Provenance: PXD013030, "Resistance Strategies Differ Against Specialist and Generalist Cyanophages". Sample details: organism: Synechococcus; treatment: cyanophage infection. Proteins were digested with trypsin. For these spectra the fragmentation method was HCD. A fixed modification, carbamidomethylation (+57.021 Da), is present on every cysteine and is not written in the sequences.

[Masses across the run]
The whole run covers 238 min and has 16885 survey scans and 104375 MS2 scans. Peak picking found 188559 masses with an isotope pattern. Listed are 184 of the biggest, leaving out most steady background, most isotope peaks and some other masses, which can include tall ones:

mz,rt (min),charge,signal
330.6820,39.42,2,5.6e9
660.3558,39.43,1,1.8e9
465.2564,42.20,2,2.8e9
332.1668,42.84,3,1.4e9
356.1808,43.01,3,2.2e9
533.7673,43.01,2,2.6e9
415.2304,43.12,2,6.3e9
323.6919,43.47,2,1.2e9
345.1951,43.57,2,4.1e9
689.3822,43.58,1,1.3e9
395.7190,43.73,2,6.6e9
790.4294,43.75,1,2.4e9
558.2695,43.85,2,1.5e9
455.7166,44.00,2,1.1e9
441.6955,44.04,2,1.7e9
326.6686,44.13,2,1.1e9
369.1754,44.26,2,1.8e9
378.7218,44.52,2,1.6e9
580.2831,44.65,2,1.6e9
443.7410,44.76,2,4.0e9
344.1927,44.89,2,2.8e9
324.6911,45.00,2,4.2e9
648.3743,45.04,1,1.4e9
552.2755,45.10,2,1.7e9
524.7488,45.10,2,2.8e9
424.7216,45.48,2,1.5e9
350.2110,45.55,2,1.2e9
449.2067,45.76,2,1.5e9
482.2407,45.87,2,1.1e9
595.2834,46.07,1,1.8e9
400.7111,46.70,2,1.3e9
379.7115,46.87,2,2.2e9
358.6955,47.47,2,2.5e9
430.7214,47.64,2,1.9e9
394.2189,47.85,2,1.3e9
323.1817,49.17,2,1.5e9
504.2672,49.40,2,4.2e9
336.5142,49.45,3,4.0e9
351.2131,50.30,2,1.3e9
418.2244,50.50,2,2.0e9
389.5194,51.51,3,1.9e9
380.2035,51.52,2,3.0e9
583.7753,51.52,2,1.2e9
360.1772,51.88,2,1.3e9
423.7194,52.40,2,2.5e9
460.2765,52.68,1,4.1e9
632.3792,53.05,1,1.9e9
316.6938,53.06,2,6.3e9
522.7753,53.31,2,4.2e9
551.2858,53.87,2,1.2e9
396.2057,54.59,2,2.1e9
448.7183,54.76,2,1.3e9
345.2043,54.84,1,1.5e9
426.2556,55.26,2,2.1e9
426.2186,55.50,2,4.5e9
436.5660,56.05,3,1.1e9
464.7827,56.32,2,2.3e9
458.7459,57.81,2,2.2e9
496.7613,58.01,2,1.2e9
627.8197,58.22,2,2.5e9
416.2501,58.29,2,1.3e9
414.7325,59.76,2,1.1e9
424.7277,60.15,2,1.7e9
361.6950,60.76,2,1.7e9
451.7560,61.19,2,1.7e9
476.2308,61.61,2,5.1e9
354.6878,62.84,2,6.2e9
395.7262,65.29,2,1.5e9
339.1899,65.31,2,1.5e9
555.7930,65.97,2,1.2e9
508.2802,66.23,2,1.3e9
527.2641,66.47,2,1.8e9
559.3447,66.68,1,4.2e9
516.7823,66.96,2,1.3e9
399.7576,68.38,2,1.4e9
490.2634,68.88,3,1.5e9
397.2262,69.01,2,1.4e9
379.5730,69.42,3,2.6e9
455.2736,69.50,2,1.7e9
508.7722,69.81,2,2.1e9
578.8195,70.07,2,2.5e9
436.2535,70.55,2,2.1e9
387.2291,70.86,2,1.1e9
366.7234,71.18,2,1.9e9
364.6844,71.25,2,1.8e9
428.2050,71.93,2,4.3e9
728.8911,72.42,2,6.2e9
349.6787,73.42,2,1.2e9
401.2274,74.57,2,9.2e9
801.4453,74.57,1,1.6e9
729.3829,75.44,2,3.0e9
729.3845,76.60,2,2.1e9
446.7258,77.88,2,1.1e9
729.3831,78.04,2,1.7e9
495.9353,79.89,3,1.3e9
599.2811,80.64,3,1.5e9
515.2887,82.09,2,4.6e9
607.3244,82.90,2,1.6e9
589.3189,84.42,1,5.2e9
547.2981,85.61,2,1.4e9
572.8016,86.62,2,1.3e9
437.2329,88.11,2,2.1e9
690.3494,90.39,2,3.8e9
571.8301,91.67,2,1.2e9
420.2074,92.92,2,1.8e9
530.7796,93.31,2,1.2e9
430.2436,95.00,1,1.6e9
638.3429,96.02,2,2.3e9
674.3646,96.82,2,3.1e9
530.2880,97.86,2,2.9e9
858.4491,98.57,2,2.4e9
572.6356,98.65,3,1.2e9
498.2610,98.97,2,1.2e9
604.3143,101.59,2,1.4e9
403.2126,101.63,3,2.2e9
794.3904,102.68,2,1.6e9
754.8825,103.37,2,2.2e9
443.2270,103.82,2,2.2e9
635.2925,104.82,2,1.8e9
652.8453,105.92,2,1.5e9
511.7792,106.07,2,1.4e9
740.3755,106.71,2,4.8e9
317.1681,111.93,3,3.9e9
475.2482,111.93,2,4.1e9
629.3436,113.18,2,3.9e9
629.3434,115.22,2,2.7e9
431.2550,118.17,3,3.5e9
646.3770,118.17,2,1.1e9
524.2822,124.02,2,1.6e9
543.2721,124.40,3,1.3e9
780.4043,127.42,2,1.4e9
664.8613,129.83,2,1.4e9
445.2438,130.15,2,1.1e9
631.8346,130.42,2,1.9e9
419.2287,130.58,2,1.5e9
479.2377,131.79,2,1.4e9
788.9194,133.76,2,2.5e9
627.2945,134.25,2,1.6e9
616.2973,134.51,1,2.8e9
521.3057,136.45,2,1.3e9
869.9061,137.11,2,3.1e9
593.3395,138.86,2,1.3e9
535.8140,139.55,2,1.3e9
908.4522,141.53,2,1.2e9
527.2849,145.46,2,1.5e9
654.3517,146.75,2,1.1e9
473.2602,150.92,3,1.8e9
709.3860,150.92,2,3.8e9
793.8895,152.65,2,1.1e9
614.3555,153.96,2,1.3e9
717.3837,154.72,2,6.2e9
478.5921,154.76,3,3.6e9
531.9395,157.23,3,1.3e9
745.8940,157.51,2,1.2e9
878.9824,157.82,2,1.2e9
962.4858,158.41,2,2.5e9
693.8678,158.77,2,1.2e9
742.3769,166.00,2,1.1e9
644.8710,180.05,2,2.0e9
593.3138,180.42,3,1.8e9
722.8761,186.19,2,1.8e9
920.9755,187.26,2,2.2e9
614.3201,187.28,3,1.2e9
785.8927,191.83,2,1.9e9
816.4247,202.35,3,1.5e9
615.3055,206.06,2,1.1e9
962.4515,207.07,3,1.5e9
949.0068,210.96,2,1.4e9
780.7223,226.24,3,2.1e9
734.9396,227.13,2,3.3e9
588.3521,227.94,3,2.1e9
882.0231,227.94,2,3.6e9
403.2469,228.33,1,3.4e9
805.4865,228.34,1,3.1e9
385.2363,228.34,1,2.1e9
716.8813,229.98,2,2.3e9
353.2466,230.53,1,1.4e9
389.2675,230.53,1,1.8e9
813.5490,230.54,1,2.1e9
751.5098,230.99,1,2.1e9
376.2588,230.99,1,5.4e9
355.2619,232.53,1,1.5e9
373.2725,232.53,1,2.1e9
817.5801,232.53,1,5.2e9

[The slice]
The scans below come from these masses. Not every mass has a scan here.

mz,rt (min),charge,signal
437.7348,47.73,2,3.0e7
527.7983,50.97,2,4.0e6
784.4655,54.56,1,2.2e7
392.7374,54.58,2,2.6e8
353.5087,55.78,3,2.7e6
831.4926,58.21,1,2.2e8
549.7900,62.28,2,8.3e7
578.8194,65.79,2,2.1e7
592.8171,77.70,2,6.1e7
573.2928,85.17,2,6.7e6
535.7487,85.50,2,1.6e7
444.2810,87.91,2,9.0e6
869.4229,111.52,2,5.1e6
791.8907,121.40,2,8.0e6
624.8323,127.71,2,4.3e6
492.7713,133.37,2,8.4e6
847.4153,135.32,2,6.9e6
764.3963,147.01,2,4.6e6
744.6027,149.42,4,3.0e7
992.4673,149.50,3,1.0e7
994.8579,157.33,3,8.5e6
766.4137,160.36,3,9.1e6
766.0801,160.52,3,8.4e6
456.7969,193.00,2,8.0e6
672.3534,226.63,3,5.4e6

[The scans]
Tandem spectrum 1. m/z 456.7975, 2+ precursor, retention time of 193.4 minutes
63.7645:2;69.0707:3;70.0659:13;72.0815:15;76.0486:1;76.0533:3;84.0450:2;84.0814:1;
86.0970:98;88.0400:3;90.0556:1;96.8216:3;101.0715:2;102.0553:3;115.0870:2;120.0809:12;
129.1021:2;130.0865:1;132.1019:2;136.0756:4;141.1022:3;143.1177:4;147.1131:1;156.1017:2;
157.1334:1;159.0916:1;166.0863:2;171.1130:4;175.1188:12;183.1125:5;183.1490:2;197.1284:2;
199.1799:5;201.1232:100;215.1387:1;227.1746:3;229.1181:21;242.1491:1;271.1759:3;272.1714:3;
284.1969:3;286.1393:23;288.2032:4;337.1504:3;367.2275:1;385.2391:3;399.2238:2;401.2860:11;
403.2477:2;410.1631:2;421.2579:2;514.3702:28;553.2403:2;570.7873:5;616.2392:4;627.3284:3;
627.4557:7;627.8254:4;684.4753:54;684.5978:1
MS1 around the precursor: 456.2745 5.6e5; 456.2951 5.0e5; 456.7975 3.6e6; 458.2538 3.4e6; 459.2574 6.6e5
Call: DLGLLLLR (prob. 0.99)
Peak identities:
- 86.0970: L/I immonium
- 88.0400: a1
- 143.1177: LG-CO internal
- 171.1130: LG internal
- 175.1188: y1
- 199.1799: LL-CO internal
- 201.1232: a2
- 227.1746: LL internal
- 229.1181: b2
- 271.1759: y2-NH3
- 284.1969: LGL internal
- 286.1393: b3
- 288.2032: y2
- 399.2238: b4
- 401.2860: y3
- 514.3702: y4
- 627.4557: y5
- 684.4753: y6

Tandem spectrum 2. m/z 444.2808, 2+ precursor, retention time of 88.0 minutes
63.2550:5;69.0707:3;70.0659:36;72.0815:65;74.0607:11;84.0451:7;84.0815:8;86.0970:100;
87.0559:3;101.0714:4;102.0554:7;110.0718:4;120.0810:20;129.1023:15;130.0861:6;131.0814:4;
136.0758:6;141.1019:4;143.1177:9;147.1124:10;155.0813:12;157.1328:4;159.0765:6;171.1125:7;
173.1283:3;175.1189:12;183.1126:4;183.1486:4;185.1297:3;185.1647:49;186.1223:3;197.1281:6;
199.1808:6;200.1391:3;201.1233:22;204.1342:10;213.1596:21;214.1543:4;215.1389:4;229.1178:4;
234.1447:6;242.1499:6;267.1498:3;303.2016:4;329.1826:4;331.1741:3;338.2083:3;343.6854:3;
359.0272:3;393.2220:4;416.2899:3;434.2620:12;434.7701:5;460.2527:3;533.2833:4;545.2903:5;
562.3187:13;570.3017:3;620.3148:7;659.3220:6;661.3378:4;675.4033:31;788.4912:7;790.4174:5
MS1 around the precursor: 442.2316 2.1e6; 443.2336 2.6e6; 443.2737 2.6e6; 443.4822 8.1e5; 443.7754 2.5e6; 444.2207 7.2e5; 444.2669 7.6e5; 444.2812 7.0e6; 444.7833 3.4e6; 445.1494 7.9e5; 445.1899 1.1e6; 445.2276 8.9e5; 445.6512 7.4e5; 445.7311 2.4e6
Call: VLIQSLSK (prob. 0.99)
Peak identities:
- 72.0815: V immonium
- 84.0451: Q-NH3 immonium
- 84.0815: K-NH3 immonium
- 86.0970: L/I immonium
- 101.0714: Q immonium
- 129.1023: y1-H2O
- 130.0861: y1-NH3
- 147.1124: y1
- 173.1283: SL-CO internal
- 183.1126: SL-H2O internal
- 185.1647: a2
- 201.1233: SL internal
- 213.1596: b2
- 214.1543: IQ-CO internal
- 234.1447: y2
- 242.1499: IQ internal
- 329.1826: IQS internal
- 338.2083: y6 2+
- 434.2620: y4
- 545.2903: y5-NH3
- 562.3187: y5
- 675.4033: y6
- 788.4912: y7

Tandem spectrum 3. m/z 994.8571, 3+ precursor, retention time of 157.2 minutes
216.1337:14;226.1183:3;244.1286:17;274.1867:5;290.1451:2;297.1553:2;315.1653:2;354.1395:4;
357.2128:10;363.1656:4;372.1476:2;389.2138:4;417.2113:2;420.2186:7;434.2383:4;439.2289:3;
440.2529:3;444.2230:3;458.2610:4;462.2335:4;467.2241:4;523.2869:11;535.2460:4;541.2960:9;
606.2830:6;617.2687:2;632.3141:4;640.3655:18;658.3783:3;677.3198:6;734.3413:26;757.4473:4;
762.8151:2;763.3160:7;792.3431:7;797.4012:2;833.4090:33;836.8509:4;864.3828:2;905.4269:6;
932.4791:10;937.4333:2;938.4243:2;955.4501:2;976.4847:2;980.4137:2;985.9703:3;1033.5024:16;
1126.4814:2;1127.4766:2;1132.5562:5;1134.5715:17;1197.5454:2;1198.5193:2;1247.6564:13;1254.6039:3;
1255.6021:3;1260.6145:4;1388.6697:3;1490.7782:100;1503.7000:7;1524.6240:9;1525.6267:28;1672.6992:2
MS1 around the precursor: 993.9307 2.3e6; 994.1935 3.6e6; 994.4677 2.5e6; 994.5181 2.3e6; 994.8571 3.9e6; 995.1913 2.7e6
Call: no peptide assigned
Some peaks fit a peptide that may have been co-isolated: VGSAFPDDAFDQESMDVR, 2+, precursor 993.43. Ions: b3 244.1286, y2 274.1867, b4 315.1653, y3 389.2138, b5 462.2335, y7 864.3828, y9 1126.4814, y13 1524.6240

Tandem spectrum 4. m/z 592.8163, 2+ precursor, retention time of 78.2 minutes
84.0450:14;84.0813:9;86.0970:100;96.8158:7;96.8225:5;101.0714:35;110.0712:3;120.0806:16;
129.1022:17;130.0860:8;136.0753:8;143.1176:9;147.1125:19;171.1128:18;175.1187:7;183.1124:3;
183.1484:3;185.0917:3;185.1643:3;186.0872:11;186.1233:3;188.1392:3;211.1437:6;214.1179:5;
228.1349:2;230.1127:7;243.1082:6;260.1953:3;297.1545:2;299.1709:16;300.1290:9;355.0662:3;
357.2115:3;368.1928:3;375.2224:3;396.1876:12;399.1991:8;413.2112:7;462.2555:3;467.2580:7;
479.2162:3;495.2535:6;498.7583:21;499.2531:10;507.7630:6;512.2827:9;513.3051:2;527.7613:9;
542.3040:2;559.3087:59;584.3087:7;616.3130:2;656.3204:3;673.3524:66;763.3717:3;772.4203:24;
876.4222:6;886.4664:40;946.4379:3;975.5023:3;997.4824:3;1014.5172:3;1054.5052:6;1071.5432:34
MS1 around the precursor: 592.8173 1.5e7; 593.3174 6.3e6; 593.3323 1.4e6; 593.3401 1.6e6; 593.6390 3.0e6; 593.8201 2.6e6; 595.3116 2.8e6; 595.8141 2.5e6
Call: IGQNVNPSS(fo)IK (prob. 0.85)
Peak identities:
- 84.0450: Q-NH3 immonium
- 84.0813: K-NH3 immonium
- 86.0970: L/I immonium
- 101.0714: Q immonium
- 129.1022: y1-H2O
- 130.0860: y1-NH3
- 143.1176: a2
- 147.1125: y1
- 171.1128: b2
- 185.0917: PS internal
- 186.0872: GQ internal
- 186.1233: NV-CO internal
- 214.1179: NV internal
- 243.1082: QN internal
- 260.1953: y2
- 299.1709: b3
- 300.1290: GQN internal
- 357.2115: y3-H2O
- 375.2224: y3
- 396.1876: b4-NH3
- 399.1991: GQNV internal
- 413.2112: b4
- 462.2555: y4
- 495.2535: b5-NH3
- 498.7583: y9-H2O 2+
- 499.2531: y9-NH3 2+
- 507.7630: y9 2+
- 512.2827: b5
- 527.7613: y10-NH3 2+
- 559.3087: y5
- 584.3087: prec-NH3 2+
- 656.3204: y6-NH3
- 673.3524: y6
- 772.4203: y7
- 886.4664: y8
- 1014.5172: y9
- 1071.5432: y10

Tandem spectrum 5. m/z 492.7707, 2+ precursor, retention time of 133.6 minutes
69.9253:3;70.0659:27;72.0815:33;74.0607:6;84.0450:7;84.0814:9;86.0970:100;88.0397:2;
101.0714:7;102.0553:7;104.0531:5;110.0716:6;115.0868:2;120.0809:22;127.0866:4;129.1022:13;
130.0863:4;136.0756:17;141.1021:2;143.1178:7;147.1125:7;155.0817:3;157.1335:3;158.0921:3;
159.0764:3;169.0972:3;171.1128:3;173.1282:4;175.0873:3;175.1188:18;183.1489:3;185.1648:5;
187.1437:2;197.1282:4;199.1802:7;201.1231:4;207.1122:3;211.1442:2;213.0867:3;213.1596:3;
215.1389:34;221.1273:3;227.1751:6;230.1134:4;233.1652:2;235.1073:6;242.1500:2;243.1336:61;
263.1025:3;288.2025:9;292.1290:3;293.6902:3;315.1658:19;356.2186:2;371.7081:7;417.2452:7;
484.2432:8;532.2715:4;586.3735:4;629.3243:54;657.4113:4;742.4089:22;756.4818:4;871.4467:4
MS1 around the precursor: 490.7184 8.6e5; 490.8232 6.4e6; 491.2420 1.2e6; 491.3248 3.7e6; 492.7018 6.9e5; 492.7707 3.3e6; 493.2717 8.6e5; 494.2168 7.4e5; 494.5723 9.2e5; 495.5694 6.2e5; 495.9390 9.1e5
Call: LELPDELR (prob. 0.99)
Peak identities:
- 70.0659: P immonium
- 84.0450: E-H2O immonium
- 86.0970: L/I immonium
- 88.0397: D immonium
- 102.0553: E immonium
- 158.0921: y1-NH3
- 175.1188: y1
- 183.1489: LP-CO internal
- 211.1442: LP internal
- 213.0867: PD internal
- 215.1389: a2
- 243.1336: b2
- 288.2025: y2
- 315.1658: y5 2+
- 356.2186: b3
- 371.7081: y6 2+
- 417.2452: y3
- 532.2715: y4
- 629.3243: y5
- 742.4089: y6
- 871.4467: y7

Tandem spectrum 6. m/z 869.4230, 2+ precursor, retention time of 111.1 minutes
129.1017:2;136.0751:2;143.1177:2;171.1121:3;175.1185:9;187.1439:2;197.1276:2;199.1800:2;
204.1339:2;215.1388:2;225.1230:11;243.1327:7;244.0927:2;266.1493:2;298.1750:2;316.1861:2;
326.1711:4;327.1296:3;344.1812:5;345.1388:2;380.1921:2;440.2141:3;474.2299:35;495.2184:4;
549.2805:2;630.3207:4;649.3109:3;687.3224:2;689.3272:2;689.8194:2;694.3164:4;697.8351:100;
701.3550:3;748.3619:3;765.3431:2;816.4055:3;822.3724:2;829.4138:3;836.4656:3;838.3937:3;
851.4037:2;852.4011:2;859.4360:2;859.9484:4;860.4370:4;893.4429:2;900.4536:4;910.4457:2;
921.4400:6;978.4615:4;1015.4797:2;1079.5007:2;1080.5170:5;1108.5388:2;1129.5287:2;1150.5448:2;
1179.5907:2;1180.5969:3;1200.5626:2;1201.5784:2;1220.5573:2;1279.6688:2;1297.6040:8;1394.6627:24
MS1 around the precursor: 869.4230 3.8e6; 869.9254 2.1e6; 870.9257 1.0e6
Call: (ac)-SLTPPANDAQAGVPSDR (prob. 0.99)
Peak identities:
- 175.1185: y1
- 197.1276: VP internal
- 215.1388: a2
- 225.1230: b2-H2O
- 243.1327: b2
- 266.1493: PPA internal
- 316.1861: a3
- 326.1711: b3-H2O
- 344.1812: b3
- 380.1921: PPAN internal
- 474.2299: y4
- 495.2184: PPAND internal
- 630.3207: y6
- 649.3109: y13 2+
- 689.3272: y14-NH3 2+
- 697.8351: y14 2+
- 701.3550: y7
- 748.3619: y15 2+
- 829.4138: y8
- 838.3937: b8
- 900.4536: y9
- 1015.4797: y10
- 1108.5388: b11
- 1129.5287: y11
- 1200.5626: y12
- 1297.6040: y13
- 1394.6627: y14

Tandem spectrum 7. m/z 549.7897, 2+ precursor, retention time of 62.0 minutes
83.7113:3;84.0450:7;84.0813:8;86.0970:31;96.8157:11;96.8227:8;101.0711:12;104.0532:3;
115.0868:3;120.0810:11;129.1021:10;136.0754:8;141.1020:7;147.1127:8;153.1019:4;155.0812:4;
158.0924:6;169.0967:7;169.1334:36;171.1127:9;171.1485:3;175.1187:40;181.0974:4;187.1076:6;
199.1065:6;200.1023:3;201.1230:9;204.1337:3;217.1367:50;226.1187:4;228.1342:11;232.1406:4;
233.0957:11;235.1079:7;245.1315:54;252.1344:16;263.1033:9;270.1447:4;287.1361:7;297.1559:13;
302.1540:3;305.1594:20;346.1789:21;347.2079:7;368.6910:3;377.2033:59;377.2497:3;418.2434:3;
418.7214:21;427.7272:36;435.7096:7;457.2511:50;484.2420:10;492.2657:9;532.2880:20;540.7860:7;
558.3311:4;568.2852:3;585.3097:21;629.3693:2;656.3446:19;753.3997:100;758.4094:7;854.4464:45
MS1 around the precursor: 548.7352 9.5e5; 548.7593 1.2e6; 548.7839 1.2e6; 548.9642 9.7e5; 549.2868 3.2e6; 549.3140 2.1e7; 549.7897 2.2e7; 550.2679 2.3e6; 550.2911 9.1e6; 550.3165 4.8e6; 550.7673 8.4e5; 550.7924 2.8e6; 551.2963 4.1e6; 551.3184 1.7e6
Call: LMTPAQPQGR (prob. 0.99)
Peak identities:
- 84.0450: Q-NH3 immonium
- 86.0970: L/I immonium
- 101.0711: Q immonium
- 104.0532: M immonium
- 141.1020: PA-CO internal
- 158.0924: y1-NH3
- 169.0967: PA internal
- 171.1127: TP-CO internal
- 175.1187: y1
- 181.0974: TP-H2O internal
- 199.1065: TP internal
- 200.1023: AQ internal
- 217.1367: a2
- 226.1187: QP internal
- 232.1406: y2
- 233.0957: MT internal
- 245.1315: b2
- 252.1344: TPA-H2O internal
- 270.1447: TPA internal
- 297.1559: PAQ internal
- 346.1789: b3
- 368.6910: y7-NH3 2+
- 377.2033: y7 2+
- 418.7214: y8-H2O 2+
- 427.7272: y8 2+
- 457.2511: y4
- 484.2420: y9-H2O 2+
- 540.7860: prec-H2O 2+
- 568.2852: y5-NH3
- 585.3097: y5
- 656.3446: y6
- 753.3997: y7
- 854.4464: y8

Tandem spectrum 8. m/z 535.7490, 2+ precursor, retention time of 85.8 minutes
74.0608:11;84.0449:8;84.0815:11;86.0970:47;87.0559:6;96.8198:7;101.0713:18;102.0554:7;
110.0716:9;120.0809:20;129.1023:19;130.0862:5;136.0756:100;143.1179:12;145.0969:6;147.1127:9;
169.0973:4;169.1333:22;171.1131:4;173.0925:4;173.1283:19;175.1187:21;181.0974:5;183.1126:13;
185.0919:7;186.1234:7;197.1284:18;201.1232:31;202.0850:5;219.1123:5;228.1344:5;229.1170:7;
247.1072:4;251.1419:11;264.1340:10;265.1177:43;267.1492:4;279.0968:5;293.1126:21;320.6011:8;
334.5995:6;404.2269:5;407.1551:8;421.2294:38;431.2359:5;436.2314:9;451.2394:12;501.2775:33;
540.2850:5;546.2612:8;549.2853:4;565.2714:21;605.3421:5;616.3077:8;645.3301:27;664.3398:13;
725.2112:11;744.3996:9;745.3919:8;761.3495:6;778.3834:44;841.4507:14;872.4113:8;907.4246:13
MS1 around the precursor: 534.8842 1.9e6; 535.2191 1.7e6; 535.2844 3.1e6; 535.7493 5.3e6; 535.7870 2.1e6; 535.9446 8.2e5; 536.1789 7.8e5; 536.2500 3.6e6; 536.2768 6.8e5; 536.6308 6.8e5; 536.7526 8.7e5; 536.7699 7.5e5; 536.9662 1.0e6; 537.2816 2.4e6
Call: no peptide assigned

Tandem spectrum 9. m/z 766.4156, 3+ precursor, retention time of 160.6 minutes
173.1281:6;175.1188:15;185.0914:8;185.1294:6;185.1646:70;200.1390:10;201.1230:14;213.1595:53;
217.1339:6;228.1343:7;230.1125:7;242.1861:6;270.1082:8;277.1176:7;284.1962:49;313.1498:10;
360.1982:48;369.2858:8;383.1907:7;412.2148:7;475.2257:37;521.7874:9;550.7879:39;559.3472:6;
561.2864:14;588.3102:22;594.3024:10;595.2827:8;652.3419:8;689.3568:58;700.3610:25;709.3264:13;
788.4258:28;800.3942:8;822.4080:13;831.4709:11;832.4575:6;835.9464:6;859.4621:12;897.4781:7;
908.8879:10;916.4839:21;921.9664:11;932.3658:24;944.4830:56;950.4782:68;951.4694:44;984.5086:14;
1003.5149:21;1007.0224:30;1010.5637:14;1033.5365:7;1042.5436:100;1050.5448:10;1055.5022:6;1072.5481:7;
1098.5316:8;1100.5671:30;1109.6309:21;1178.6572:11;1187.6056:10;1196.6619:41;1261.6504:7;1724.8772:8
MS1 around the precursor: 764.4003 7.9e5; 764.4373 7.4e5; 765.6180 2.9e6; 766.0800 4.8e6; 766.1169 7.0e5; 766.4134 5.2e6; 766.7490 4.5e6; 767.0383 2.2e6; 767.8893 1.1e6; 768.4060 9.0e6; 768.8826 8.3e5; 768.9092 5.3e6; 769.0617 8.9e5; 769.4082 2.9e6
Call: VIAIGGDRVEVSPSGAVTLN(deam)GQR as its M+1 isotope (prob. 0.80)
Peak identities:
- 173.1281: VT-CO internal
- 175.1188: y1
- 185.0914: SP internal
- 185.1294: IA internal
- 185.1646: a2
- 201.1230: VT internal
- 213.1595: b2
- 228.1343: IGG internal
- 284.1962: b3
- 313.1498: PSGA internal
- 360.1982: y3
- 475.2257: y4
- 550.7879: y11 2+
- 588.3102: y5
- 594.3024: y12 2+
- 689.3568: y6
- 788.4258: y7
- 835.9464: y16 2+
- 859.4621: y8
- 916.4839: y9
- 921.9664: y18 2+
- 950.4782: y19 2+
- 1003.5149: y10
- 1007.0224: y20 2+
- 1010.5637: b10
- 1033.5365: y21-H2O 2+
- 1042.5436: y21 2+
- 1100.5671: y11
- 1109.6309: b11
- 1178.6572: b12-H2O
- 1187.6056: y12
- 1196.6619: b12

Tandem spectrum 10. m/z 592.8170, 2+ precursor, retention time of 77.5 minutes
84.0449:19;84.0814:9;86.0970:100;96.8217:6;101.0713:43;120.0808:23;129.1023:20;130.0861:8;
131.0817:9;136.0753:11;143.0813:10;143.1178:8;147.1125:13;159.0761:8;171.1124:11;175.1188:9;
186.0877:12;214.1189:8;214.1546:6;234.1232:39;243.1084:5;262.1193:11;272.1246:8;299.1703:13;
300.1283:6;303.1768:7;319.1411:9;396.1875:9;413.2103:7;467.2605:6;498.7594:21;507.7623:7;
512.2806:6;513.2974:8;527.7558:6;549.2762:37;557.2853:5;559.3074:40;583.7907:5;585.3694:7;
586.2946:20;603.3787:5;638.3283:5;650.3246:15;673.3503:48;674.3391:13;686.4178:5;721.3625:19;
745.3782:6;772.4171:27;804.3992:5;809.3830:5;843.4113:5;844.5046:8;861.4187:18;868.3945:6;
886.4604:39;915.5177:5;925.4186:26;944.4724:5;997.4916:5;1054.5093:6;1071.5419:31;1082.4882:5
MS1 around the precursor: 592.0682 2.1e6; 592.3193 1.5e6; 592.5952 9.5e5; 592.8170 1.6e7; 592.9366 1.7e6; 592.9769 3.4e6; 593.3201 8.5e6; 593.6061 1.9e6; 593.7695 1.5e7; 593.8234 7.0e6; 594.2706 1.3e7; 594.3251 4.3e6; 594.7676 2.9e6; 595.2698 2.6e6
Call: IGQNVNPS(fo)SIK (prob. 0.45); IGQNVNPSS(fo)IK (prob. 0.45)
Peak identities for the leading candidate:
- 84.0449: Q-NH3 immonium
- 84.0814: K-NH3 immonium
- 86.0970: L/I immonium
- 101.0713: Q immonium
- 129.1023: y1-H2O
- 130.0861: y1-NH3
- 143.1178: a2
- 147.1125: y1
- 171.1124: b2
- 186.0877: GQ internal
- 214.1189: NV internal
- 243.1084: QN internal
- 299.1703: b3
- 300.1283: GQN internal
- 396.1875: b4-NH3
- 413.2103: b4
- 498.7594: y9-H2O 2+
- 507.7623: y9 2+
- 512.2806: b5
- 527.7558: y10-NH3 2+
- 559.3074: y5
- 673.3503: y6
- 772.4171: y7
- 886.4604: y8
- 997.4916: y9-NH3
- 1054.5093: y10-NH3
- 1071.5419: y10

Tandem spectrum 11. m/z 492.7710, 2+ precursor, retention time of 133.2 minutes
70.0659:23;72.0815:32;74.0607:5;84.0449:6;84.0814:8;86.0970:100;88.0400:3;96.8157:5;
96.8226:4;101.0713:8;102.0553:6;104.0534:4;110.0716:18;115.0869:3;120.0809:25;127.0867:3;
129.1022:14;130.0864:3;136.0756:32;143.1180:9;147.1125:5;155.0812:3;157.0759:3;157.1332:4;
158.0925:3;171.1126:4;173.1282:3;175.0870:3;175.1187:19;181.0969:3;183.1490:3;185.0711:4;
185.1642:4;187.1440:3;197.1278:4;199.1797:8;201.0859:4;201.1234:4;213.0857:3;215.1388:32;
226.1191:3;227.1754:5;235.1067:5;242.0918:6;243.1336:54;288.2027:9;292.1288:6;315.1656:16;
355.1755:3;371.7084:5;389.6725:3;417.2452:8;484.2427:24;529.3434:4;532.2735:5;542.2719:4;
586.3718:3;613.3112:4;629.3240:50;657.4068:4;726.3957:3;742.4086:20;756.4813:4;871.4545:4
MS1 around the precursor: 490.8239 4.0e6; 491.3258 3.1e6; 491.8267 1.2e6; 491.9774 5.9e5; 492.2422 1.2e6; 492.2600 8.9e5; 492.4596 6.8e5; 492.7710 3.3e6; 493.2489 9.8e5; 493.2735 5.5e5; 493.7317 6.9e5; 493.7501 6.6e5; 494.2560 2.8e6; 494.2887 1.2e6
Same precursor as scan 5 and at about the same time. Recurring here: that scan's y2, y3, y4, y5, y5 2+, y6, y6 2+ and y7.
Call: LELPDELR (prob. 0.99)
Peak identities:
- 70.0659: P immonium
- 84.0449: E-H2O immonium
- 86.0970: L/I immonium
- 88.0400: D immonium
- 102.0553: E immonium
- 158.0925: y1-NH3
- 175.1187: y1
- 213.0857: PD internal
- 215.1388: a2
- 243.1336: b2
- 288.2027: y2
- 315.1656: y5 2+
- 371.7084: y6 2+
- 417.2452: y3
- 532.2735: y4
- 629.3240: y5
- 742.4086: y6
- 871.4545: y7

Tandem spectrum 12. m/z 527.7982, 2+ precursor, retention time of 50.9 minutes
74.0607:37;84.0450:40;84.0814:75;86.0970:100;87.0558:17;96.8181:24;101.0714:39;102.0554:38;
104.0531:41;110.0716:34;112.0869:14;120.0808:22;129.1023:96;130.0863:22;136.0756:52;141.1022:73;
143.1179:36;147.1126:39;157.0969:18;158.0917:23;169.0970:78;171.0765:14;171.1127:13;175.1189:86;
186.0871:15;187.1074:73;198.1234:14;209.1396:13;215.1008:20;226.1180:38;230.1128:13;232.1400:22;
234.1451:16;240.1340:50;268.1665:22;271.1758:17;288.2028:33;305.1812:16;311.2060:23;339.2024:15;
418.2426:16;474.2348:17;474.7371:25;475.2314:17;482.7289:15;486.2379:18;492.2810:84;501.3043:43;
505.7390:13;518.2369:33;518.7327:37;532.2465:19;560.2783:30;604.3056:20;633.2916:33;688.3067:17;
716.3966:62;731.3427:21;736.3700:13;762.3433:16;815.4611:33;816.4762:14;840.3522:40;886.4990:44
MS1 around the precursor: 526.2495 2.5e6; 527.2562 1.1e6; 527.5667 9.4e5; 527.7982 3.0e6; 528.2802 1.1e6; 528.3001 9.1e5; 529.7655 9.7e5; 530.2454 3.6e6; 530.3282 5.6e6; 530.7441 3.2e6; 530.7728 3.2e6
Call: APAVSQPVASK (prob. 0.99)
Peak identities:
- 84.0450: Q-NH3 immonium
- 84.0814: K-NH3 immonium
- 101.0714: Q immonium
- 129.1023: y1-H2O
- 130.0863: y1-NH3
- 141.1022: a2
- 147.1126: y1
- 169.0970: b2
- 234.1451: y2
- 240.1340: b3
- 268.1665: PAV internal
- 305.1812: y3
- 311.2060: a4
- 339.2024: b4
- 492.2810: y10 2+
- 501.3043: y5
- 716.3966: y7
- 815.4611: y8
- 886.4990: y9

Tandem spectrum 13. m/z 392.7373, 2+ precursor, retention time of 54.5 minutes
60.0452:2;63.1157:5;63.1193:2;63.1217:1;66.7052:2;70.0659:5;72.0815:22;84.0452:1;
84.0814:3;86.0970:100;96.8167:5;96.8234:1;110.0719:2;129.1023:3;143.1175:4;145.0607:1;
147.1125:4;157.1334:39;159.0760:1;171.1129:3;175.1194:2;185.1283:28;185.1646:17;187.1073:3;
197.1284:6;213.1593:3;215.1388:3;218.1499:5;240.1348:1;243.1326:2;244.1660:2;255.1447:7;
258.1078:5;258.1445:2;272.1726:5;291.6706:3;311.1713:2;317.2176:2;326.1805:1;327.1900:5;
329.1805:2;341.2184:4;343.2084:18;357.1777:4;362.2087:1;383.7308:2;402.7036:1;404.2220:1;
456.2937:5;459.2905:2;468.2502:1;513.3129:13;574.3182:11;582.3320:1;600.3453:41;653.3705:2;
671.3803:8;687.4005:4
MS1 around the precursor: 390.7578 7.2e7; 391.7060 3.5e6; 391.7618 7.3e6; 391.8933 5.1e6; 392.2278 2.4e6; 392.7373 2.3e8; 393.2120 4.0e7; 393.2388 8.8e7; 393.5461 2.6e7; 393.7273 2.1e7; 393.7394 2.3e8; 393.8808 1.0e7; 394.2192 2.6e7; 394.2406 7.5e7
Call: LASGIAPR (prob. 0.99)
Peak identities:
- 60.0452: S immonium
- 70.0659: P immonium
- 86.0970: L/I immonium
- 143.1175: GI-CO internal
- 145.0607: SG internal
- 157.1334: a2
- 159.0760: AS internal
- 171.1129: GI internal
- 175.1194: y1
- 185.1283: b2
- 240.1348: SGI-H2O internal
- 244.1660: a3
- 255.1447: y2-NH3
- 258.1445: SGI internal
- 272.1726: y2
- 291.6706: y6-H2O 2+
- 311.1713: b4-H2O
- 326.1805: y3-NH3
- 327.1900: y7-H2O 2+
- 329.1805: b4
- 343.2084: y3
- 383.7308: prec-H2O 2+
- 456.2937: y4
- 513.3129: b6
- 582.3320: y6-H2O
- 600.3453: y6
- 653.3705: y7-H2O
- 671.3803: y7

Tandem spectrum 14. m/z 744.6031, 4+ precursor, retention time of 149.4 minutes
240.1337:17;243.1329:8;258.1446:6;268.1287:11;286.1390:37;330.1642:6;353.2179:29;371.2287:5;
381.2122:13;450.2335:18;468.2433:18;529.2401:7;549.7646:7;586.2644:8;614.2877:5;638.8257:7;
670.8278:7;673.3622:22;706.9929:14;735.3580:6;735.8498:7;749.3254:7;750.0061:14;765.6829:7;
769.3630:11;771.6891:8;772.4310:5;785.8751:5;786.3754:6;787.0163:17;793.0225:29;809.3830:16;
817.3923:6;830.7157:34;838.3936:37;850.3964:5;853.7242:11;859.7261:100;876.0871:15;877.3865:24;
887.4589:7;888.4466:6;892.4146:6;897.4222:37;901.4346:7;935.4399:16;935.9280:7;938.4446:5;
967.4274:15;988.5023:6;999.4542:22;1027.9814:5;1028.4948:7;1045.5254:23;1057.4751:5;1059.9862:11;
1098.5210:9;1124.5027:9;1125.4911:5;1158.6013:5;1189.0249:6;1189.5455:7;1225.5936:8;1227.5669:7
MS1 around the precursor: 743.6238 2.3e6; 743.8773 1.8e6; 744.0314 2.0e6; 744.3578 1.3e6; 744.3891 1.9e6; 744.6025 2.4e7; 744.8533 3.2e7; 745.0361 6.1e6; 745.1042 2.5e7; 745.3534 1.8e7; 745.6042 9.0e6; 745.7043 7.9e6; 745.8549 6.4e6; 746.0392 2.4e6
Call: EGVISLEEGKSM(ox)ETELEVTEGM(ox)RFDK (prob. 0.99)
Peak identities:
- 243.1329: LE internal
- 258.1446: a3
- 268.1287: b3-H2O
- 286.1390: b3
- 330.1642: SLE internal
- 381.2122: b4-H2O
- 468.2433: b5-H2O
- 549.7646: y9 2+
- 614.2877: y10 2+
- 638.8257: y11-CH4SO 2+
- 670.8278: y11 2+
- 706.9929: y18 3+
- 750.0061: y19 3+
- 769.3630: y6
- 785.8751: y13 2+
- 786.3754: y13 2+ isotope
- 793.0225: y20 3+
- 830.7157: y21 3+
- 850.3964: y14 2+
- 859.7261: y22 3+
- 897.4222: y23 3+
- 967.4274: y16 2+
- 999.4542: y8
- 1027.9814: y18-CH4SO 2+
- 1059.9862: y18 2+
- 1098.5210: y9
- 1124.5027: y19 2+
- 1189.0249: y20 2+
- 1227.5669: y10

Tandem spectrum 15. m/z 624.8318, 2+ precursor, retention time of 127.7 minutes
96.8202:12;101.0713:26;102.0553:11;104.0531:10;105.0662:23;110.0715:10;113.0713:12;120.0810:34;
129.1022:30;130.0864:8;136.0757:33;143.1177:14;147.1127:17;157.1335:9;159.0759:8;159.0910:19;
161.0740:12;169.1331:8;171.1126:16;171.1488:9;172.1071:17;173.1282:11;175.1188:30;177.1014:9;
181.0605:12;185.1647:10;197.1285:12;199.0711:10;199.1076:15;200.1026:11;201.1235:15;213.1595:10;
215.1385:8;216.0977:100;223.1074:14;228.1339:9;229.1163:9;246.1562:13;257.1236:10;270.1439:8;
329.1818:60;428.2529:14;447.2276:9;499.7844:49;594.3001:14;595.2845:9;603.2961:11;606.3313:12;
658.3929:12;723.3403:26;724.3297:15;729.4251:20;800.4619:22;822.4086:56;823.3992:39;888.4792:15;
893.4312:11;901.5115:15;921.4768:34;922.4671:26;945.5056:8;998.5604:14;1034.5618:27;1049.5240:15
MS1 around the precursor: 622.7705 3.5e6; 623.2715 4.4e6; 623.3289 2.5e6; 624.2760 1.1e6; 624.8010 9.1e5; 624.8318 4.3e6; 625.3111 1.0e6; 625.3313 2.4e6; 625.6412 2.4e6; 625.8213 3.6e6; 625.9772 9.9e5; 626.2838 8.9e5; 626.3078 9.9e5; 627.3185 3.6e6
Call: YSPTAAADLALR (prob. 0.99)
Peak identities:
- 136.0757: Y immonium
- 175.1188: y1
- 223.1074: a2
- 499.7844: y10 2+
- 658.3929: y6
- 729.4251: y7
- 800.4619: y8
- 901.5115: y9
- 998.5604: y10

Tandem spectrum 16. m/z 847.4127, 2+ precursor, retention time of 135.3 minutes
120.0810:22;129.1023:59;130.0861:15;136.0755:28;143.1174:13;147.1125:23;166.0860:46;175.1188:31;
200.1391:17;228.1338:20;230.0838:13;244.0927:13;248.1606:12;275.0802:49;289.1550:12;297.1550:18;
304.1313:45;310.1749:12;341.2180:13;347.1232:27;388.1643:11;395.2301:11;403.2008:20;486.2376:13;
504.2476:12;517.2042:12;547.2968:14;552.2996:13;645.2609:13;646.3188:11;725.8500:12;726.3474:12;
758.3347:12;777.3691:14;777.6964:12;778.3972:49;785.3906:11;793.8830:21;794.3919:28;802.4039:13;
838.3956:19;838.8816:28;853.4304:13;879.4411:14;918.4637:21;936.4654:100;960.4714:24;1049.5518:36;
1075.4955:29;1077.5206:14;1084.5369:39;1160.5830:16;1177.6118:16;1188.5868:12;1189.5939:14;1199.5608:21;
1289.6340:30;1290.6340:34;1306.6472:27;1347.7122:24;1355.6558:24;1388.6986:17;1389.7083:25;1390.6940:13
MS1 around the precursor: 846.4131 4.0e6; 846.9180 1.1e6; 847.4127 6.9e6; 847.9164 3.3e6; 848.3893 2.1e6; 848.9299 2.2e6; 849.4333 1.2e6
Call: GGCIEQIGTPEELYK (prob. 0.90)
Peak identities:
- 129.1023: y1-H2O
- 130.0861: y1-NH3
- 136.0755: Y immonium
- 147.1125: y1
- 275.0802: b3
- 310.1749: y2
- 388.1643: b4
- 517.2042: b5
- 552.2996: y4
- 645.2609: b6
- 778.3972: y6
- 838.3956: prec-H2O 2+
- 879.4411: y7
- 918.4637: y8-H2O
- 936.4654: y8
- 1049.5518: y9
- 1160.5830: y10-NH3
- 1177.6118: y10
- 1289.6340: y11-NH3
- 1290.6340: y11-NH3 isotope
- 1306.6472: y11

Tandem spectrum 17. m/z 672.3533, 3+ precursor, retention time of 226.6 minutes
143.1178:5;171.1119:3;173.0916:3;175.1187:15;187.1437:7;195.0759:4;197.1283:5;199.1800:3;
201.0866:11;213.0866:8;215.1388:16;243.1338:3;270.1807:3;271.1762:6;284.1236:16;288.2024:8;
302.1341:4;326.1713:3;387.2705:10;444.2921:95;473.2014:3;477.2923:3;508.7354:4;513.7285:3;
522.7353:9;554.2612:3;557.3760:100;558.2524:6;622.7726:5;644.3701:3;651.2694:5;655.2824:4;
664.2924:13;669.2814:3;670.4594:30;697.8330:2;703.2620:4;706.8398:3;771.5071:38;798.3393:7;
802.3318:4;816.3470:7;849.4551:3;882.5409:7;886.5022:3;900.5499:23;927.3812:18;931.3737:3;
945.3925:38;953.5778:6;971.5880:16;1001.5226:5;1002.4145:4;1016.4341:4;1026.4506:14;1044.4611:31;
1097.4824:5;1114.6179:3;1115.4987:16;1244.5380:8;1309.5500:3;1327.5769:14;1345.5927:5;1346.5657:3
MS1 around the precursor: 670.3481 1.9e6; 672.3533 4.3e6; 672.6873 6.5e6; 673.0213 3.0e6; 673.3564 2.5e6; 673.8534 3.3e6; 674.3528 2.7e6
Call: EISSHDFEVAETLIGVLR (prob. 0.99)
Peak identities:
- 143.1178: VA-CO internal
- 171.1119: VA internal
- 173.0916: AE-CO internal
- 175.1187: y1
- 201.0866: AE internal
- 215.1388: a2
- 243.1338: b2
- 270.1807: IGV internal
- 271.1762: y2-NH3
- 284.1236: AET-H2O internal
- 288.2024: y2
- 302.1341: AET internal
- 387.2705: y3
- 444.2921: y4
- 473.2014: b8 2+
- 477.2923: y9-H2O 2+
- 513.7285: b9-H2O 2+
- 522.7353: b9 2+
- 554.2612: b5
- 557.3760: y5
- 558.2524: b10 2+
- 622.7726: b11 2+
- 651.2694: b6-H2O
- 664.2924: b12-H2O 2+
- 669.2814: b6
- 670.4594: y6
- 771.5071: y7
- 798.3393: b7-H2O
- 816.3470: b7
- 882.5409: y8-H2O
- 900.5499: y8
- 927.3812: b8-H2O
- 945.3925: b8
- 953.5778: y9-H2O
- 971.5880: y9
- 1026.4506: b9-H2O
- 1044.4611: b9
- 1097.4824: b10-H2O
- 1115.4987: b10
- 1244.5380: b11
- 1327.5769: b12-H2O
- 1345.5927: b12

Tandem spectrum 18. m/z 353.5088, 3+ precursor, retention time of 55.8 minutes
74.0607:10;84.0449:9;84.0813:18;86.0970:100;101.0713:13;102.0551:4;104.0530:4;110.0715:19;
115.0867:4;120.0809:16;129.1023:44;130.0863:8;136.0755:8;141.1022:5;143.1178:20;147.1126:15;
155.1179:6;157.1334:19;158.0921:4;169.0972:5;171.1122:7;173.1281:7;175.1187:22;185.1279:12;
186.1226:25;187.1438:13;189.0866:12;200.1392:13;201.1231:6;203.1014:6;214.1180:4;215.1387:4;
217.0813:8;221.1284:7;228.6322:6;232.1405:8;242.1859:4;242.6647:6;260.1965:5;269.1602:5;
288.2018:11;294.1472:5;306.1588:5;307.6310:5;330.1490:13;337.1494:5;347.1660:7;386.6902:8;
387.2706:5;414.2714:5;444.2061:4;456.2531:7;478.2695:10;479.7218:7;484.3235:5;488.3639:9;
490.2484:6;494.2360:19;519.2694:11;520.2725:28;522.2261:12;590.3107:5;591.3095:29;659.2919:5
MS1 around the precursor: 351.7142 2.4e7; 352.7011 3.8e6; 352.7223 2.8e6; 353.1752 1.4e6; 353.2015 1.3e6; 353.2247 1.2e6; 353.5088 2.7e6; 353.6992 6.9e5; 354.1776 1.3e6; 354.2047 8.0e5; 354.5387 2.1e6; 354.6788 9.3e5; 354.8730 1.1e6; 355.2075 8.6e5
Call: VADLHSEMR as its M+1 isotope (prob. 0.98)
Peak identities:
- 84.0449: E-H2O immonium
- 86.0970: L/I immonium
- 102.0551: E immonium
- 104.0530: M immonium
- 110.0715: H immonium
- 143.1178: a2
- 158.0921: y1-NH3
- 171.1122: b2
- 175.1187: y1
- 306.1588: y2
- 330.1490: y5 2+
- 347.1660: prec-H2O 3+
- 386.6902: y6 2+
- 444.2061: y7 2+
- 479.7218: y8 2+
- 522.2261: y4
- 659.2919: y5

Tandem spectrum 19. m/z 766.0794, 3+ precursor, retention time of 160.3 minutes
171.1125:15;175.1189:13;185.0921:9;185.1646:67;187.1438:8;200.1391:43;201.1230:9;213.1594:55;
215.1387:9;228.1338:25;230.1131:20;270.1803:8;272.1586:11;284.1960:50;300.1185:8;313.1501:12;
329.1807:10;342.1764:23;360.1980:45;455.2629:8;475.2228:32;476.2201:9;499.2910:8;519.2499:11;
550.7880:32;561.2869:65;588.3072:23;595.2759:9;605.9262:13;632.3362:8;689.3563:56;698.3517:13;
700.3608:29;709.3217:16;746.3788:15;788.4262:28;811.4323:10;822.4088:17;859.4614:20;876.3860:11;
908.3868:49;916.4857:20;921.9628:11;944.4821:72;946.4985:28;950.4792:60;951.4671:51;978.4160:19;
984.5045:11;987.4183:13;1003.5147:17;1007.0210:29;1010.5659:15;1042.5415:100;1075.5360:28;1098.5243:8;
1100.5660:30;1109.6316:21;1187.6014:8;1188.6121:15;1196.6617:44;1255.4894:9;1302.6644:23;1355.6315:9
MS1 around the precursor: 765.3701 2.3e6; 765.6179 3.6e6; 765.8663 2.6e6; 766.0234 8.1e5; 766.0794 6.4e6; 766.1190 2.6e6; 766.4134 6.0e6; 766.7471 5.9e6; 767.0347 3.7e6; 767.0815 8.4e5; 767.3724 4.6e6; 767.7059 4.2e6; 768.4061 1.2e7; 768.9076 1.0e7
Call: VIAIGGDRVEVSPSGAVTLN(deam)GQR (prob. 0.99)
Peak identities:
- 171.1125: IG internal
- 175.1189: y1
- 185.0921: SP internal
- 185.1646: a2
- 187.1438: TL-CO internal
- 201.1230: VT internal
- 213.1594: b2
- 215.1387: TL internal
- 228.1338: IGG internal
- 272.1586: AVT internal
- 284.1960: b3
- 313.1501: PSGA internal
- 329.1807: GAVT internal
- 360.1980: y3
- 475.2228: y4
- 550.7880: y11 2+
- 588.3072: y5
- 689.3563: y6
- 788.4262: y7
- 859.4614: y8
- 916.4857: y9
- 921.9628: y18 2+
- 950.4792: y19 2+
- 1003.5147: y10
- 1007.0210: y20 2+
- 1010.5659: b10
- 1042.5415: y21 2+
- 1100.5660: y11
- 1109.6316: b11
- 1187.6014: y12
- 1196.6617: b12

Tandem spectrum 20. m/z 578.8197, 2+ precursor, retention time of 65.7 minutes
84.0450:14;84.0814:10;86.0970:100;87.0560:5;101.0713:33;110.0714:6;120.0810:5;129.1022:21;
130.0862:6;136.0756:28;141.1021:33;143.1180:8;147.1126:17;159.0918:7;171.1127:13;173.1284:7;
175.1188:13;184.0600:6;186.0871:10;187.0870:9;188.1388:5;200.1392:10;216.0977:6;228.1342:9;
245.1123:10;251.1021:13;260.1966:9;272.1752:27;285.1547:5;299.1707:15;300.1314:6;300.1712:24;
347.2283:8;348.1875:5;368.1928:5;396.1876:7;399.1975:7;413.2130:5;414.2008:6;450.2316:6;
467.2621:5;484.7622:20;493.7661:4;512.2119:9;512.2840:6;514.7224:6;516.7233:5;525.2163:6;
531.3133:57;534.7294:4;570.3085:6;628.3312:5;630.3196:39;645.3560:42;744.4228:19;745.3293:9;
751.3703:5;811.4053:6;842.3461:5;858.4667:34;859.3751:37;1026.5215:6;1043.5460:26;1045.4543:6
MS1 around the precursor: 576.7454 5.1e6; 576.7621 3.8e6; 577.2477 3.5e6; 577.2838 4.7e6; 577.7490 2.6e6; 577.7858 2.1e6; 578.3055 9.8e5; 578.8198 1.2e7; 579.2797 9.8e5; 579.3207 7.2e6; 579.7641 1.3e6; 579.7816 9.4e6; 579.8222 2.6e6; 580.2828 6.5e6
Compared with scan 4, the neutral mass is about 27.99 Da lighter. Shared peaks include scan 4's b2, b3, b4, b5, y1 and y2. Moved by the same mass: scan 4's y3 to 347.2283, y5 to 531.3133, y6 to 645.3560, y7 to 744.4228, y8 to 858.4667.
Call: IGQNVNPSSIK (prob. 0.99)
Peak identities:
- 84.0450: Q-NH3 immonium
- 84.0814: K-NH3 immonium
- 86.0970: L/I immonium
- 87.0560: N immonium
- 101.0713: Q immonium
- 129.1022: y1-H2O
- 130.0862: y1-NH3
- 143.1180: a2
- 147.1126: y1
- 171.1127: b2
- 186.0871: GQ internal
- 260.1966: y2
- 299.1707: b3
- 300.1314: GQN internal
- 347.2283: y3
- 396.1876: b4-NH3
- 399.1975: GQNV internal
- 413.2130: b4
- 484.7622: y9-H2O 2+
- 493.7661: y9 2+
- 512.2840: b5
- 531.3133: y5
- 570.3085: prec-NH3 2+
- 628.3312: y6-NH3
- 645.3560: y6
- 744.4228: y7
- 858.4667: y8
- 1026.5215: y10-NH3
- 1043.5460: y10

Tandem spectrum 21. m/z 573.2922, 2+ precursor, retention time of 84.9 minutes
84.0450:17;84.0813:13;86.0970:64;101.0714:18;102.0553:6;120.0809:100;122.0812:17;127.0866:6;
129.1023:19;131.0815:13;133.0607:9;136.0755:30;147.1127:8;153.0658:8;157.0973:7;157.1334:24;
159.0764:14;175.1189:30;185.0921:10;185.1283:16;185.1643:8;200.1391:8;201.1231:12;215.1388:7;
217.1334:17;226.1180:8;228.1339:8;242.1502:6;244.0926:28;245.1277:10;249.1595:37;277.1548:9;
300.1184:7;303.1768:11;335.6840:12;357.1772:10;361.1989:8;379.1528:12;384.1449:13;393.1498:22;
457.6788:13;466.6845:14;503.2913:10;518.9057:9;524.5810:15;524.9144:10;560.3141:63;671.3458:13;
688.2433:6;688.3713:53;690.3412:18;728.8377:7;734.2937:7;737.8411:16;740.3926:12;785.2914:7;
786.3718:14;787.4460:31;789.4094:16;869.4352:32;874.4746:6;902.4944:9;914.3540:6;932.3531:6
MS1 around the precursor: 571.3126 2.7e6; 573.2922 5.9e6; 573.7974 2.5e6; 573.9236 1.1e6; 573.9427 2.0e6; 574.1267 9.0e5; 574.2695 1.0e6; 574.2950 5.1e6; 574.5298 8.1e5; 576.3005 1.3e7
Call: DQLVEATVDR (prob. 0.50)
Peak identities:
- 84.0450: E-H2O immonium
- 86.0970: L/I immonium
- 101.0714: Q immonium
- 102.0553: E immonium
- 175.1189: y1
- 244.0926: b2
- 357.1772: b3
- 690.3412: y6
- 789.4094: y7
- 902.4944: y8

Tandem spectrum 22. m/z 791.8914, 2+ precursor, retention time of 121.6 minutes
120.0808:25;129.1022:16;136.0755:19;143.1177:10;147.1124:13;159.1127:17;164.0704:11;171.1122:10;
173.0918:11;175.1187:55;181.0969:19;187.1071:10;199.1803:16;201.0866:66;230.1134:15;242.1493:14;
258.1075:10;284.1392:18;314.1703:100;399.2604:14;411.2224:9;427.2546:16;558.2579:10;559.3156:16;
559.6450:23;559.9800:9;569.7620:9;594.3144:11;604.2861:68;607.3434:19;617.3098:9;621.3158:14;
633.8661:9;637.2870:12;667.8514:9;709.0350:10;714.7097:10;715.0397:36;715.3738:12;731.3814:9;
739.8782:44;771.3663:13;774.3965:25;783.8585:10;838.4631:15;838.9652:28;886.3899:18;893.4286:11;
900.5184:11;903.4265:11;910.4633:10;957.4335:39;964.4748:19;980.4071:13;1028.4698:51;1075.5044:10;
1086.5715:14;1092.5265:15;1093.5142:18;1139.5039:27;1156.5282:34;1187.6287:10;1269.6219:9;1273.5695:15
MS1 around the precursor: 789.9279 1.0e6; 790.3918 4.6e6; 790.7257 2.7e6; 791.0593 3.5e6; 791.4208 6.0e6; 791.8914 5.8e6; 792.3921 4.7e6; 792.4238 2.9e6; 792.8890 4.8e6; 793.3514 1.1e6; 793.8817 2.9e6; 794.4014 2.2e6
Call: AELIQAADNVM(ox)TYK (prob. 0.99)
Peak identities:
- 129.1022: y1-H2O
- 136.0755: Y immonium
- 147.1124: y1
- 173.0918: a2
- 201.0866: b2
- 258.1075: AAD internal
- 314.1703: b3
- 399.2604: a4
- 411.2224: y3
- 427.2546: b4
- 558.2579: y4
- 569.7620: y10-H2O 2+
- 771.3663: y6
- 886.3899: y7
- 893.4286: y8-CH4SO
- 957.4335: y8
- 964.4748: y9-CH4SO
- 1028.4698: y9
- 1092.5265: y10-CH4SO
- 1139.5039: y10-NH3
- 1156.5282: y10
- 1269.6219: y11

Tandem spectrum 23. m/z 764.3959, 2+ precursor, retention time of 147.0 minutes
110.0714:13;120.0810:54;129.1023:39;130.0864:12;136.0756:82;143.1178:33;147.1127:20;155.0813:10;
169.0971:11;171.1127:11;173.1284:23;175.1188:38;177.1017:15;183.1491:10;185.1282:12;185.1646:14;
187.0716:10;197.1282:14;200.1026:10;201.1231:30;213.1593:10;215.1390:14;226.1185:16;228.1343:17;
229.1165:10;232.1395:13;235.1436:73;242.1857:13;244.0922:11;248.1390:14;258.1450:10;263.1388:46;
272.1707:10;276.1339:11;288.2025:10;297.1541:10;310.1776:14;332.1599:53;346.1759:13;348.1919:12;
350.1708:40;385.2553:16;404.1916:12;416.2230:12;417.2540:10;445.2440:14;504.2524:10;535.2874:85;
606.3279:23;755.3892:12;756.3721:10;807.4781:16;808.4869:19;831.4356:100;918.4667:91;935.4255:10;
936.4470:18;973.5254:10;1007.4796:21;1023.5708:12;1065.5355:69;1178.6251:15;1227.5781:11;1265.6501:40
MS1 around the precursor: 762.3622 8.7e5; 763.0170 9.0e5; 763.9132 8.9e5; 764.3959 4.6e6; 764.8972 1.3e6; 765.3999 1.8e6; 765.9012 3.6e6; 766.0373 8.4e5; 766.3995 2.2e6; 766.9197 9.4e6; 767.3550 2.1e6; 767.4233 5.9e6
Call: VYSLFSPQAPQYK (prob. 0.99)
Peak identities:
- 120.0810: F immonium
- 129.1023: y1-H2O
- 130.0864: y1-NH3
- 136.0756: Y immonium
- 147.1127: y1
- 169.0971: AP internal
- 173.1284: SL-CO internal
- 200.1026: QA internal
- 201.1231: SL internal
- 226.1185: PQ internal
- 235.1436: a2
- 263.1388: b2
- 297.1541: PQA internal
- 310.1776: y2
- 332.1599: b3-H2O
- 348.1919: SLF internal
- 350.1708: b3
- 416.2230: y7 2+
- 445.2440: b4-H2O
- 535.2874: y4
- 606.3279: y5
- 755.3892: prec-H2O 2+
- 831.4356: y7
- 918.4667: y8
- 1065.5355: y9
- 1178.6251: y10
- 1265.6501: y11

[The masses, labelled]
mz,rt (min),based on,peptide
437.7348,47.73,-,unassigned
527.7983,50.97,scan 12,APAVSQPVASK
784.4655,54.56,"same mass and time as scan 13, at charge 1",LASGIAPR
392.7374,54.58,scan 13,LASGIAPR
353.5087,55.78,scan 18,VADLHSEMR as its M+1 isotope
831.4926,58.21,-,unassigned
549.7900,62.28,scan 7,LMTPAQPQGR
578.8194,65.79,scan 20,IGQNVNPSSIK
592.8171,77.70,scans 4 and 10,IGQNVNPSS(fo)IK
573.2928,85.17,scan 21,DQLVEATVDR (uncertain)
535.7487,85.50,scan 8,unassigned
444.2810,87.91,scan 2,VLIQSLSK
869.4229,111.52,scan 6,(ac)-SLTPPANDAQAGVPSDR
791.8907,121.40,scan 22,AELIQAADNVM(ox)TYK
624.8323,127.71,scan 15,YSPTAAADLALR
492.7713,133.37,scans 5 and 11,LELPDELR
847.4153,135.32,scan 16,GGCIEQIGTPEELYK
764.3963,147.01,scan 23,VYSLFSPQAPQYK
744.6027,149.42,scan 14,EGVISLEEGKSM(ox)ETELEVTEGM(ox)RFDK
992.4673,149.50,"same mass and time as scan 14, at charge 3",EGVISLEEGKSM(ox)ETELEVTEGM(ox)RFDK
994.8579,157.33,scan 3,unassigned
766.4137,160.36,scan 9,VIAIGGDRVEVSPSGAVTLN(deam)GQR as its M+1 isotope (uncertain)
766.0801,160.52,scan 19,VIAIGGDRVEVSPSGAVTLN(deam)GQR
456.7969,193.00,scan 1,DLGLLLLR
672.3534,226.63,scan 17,EISSHDFEVAETLIGVLR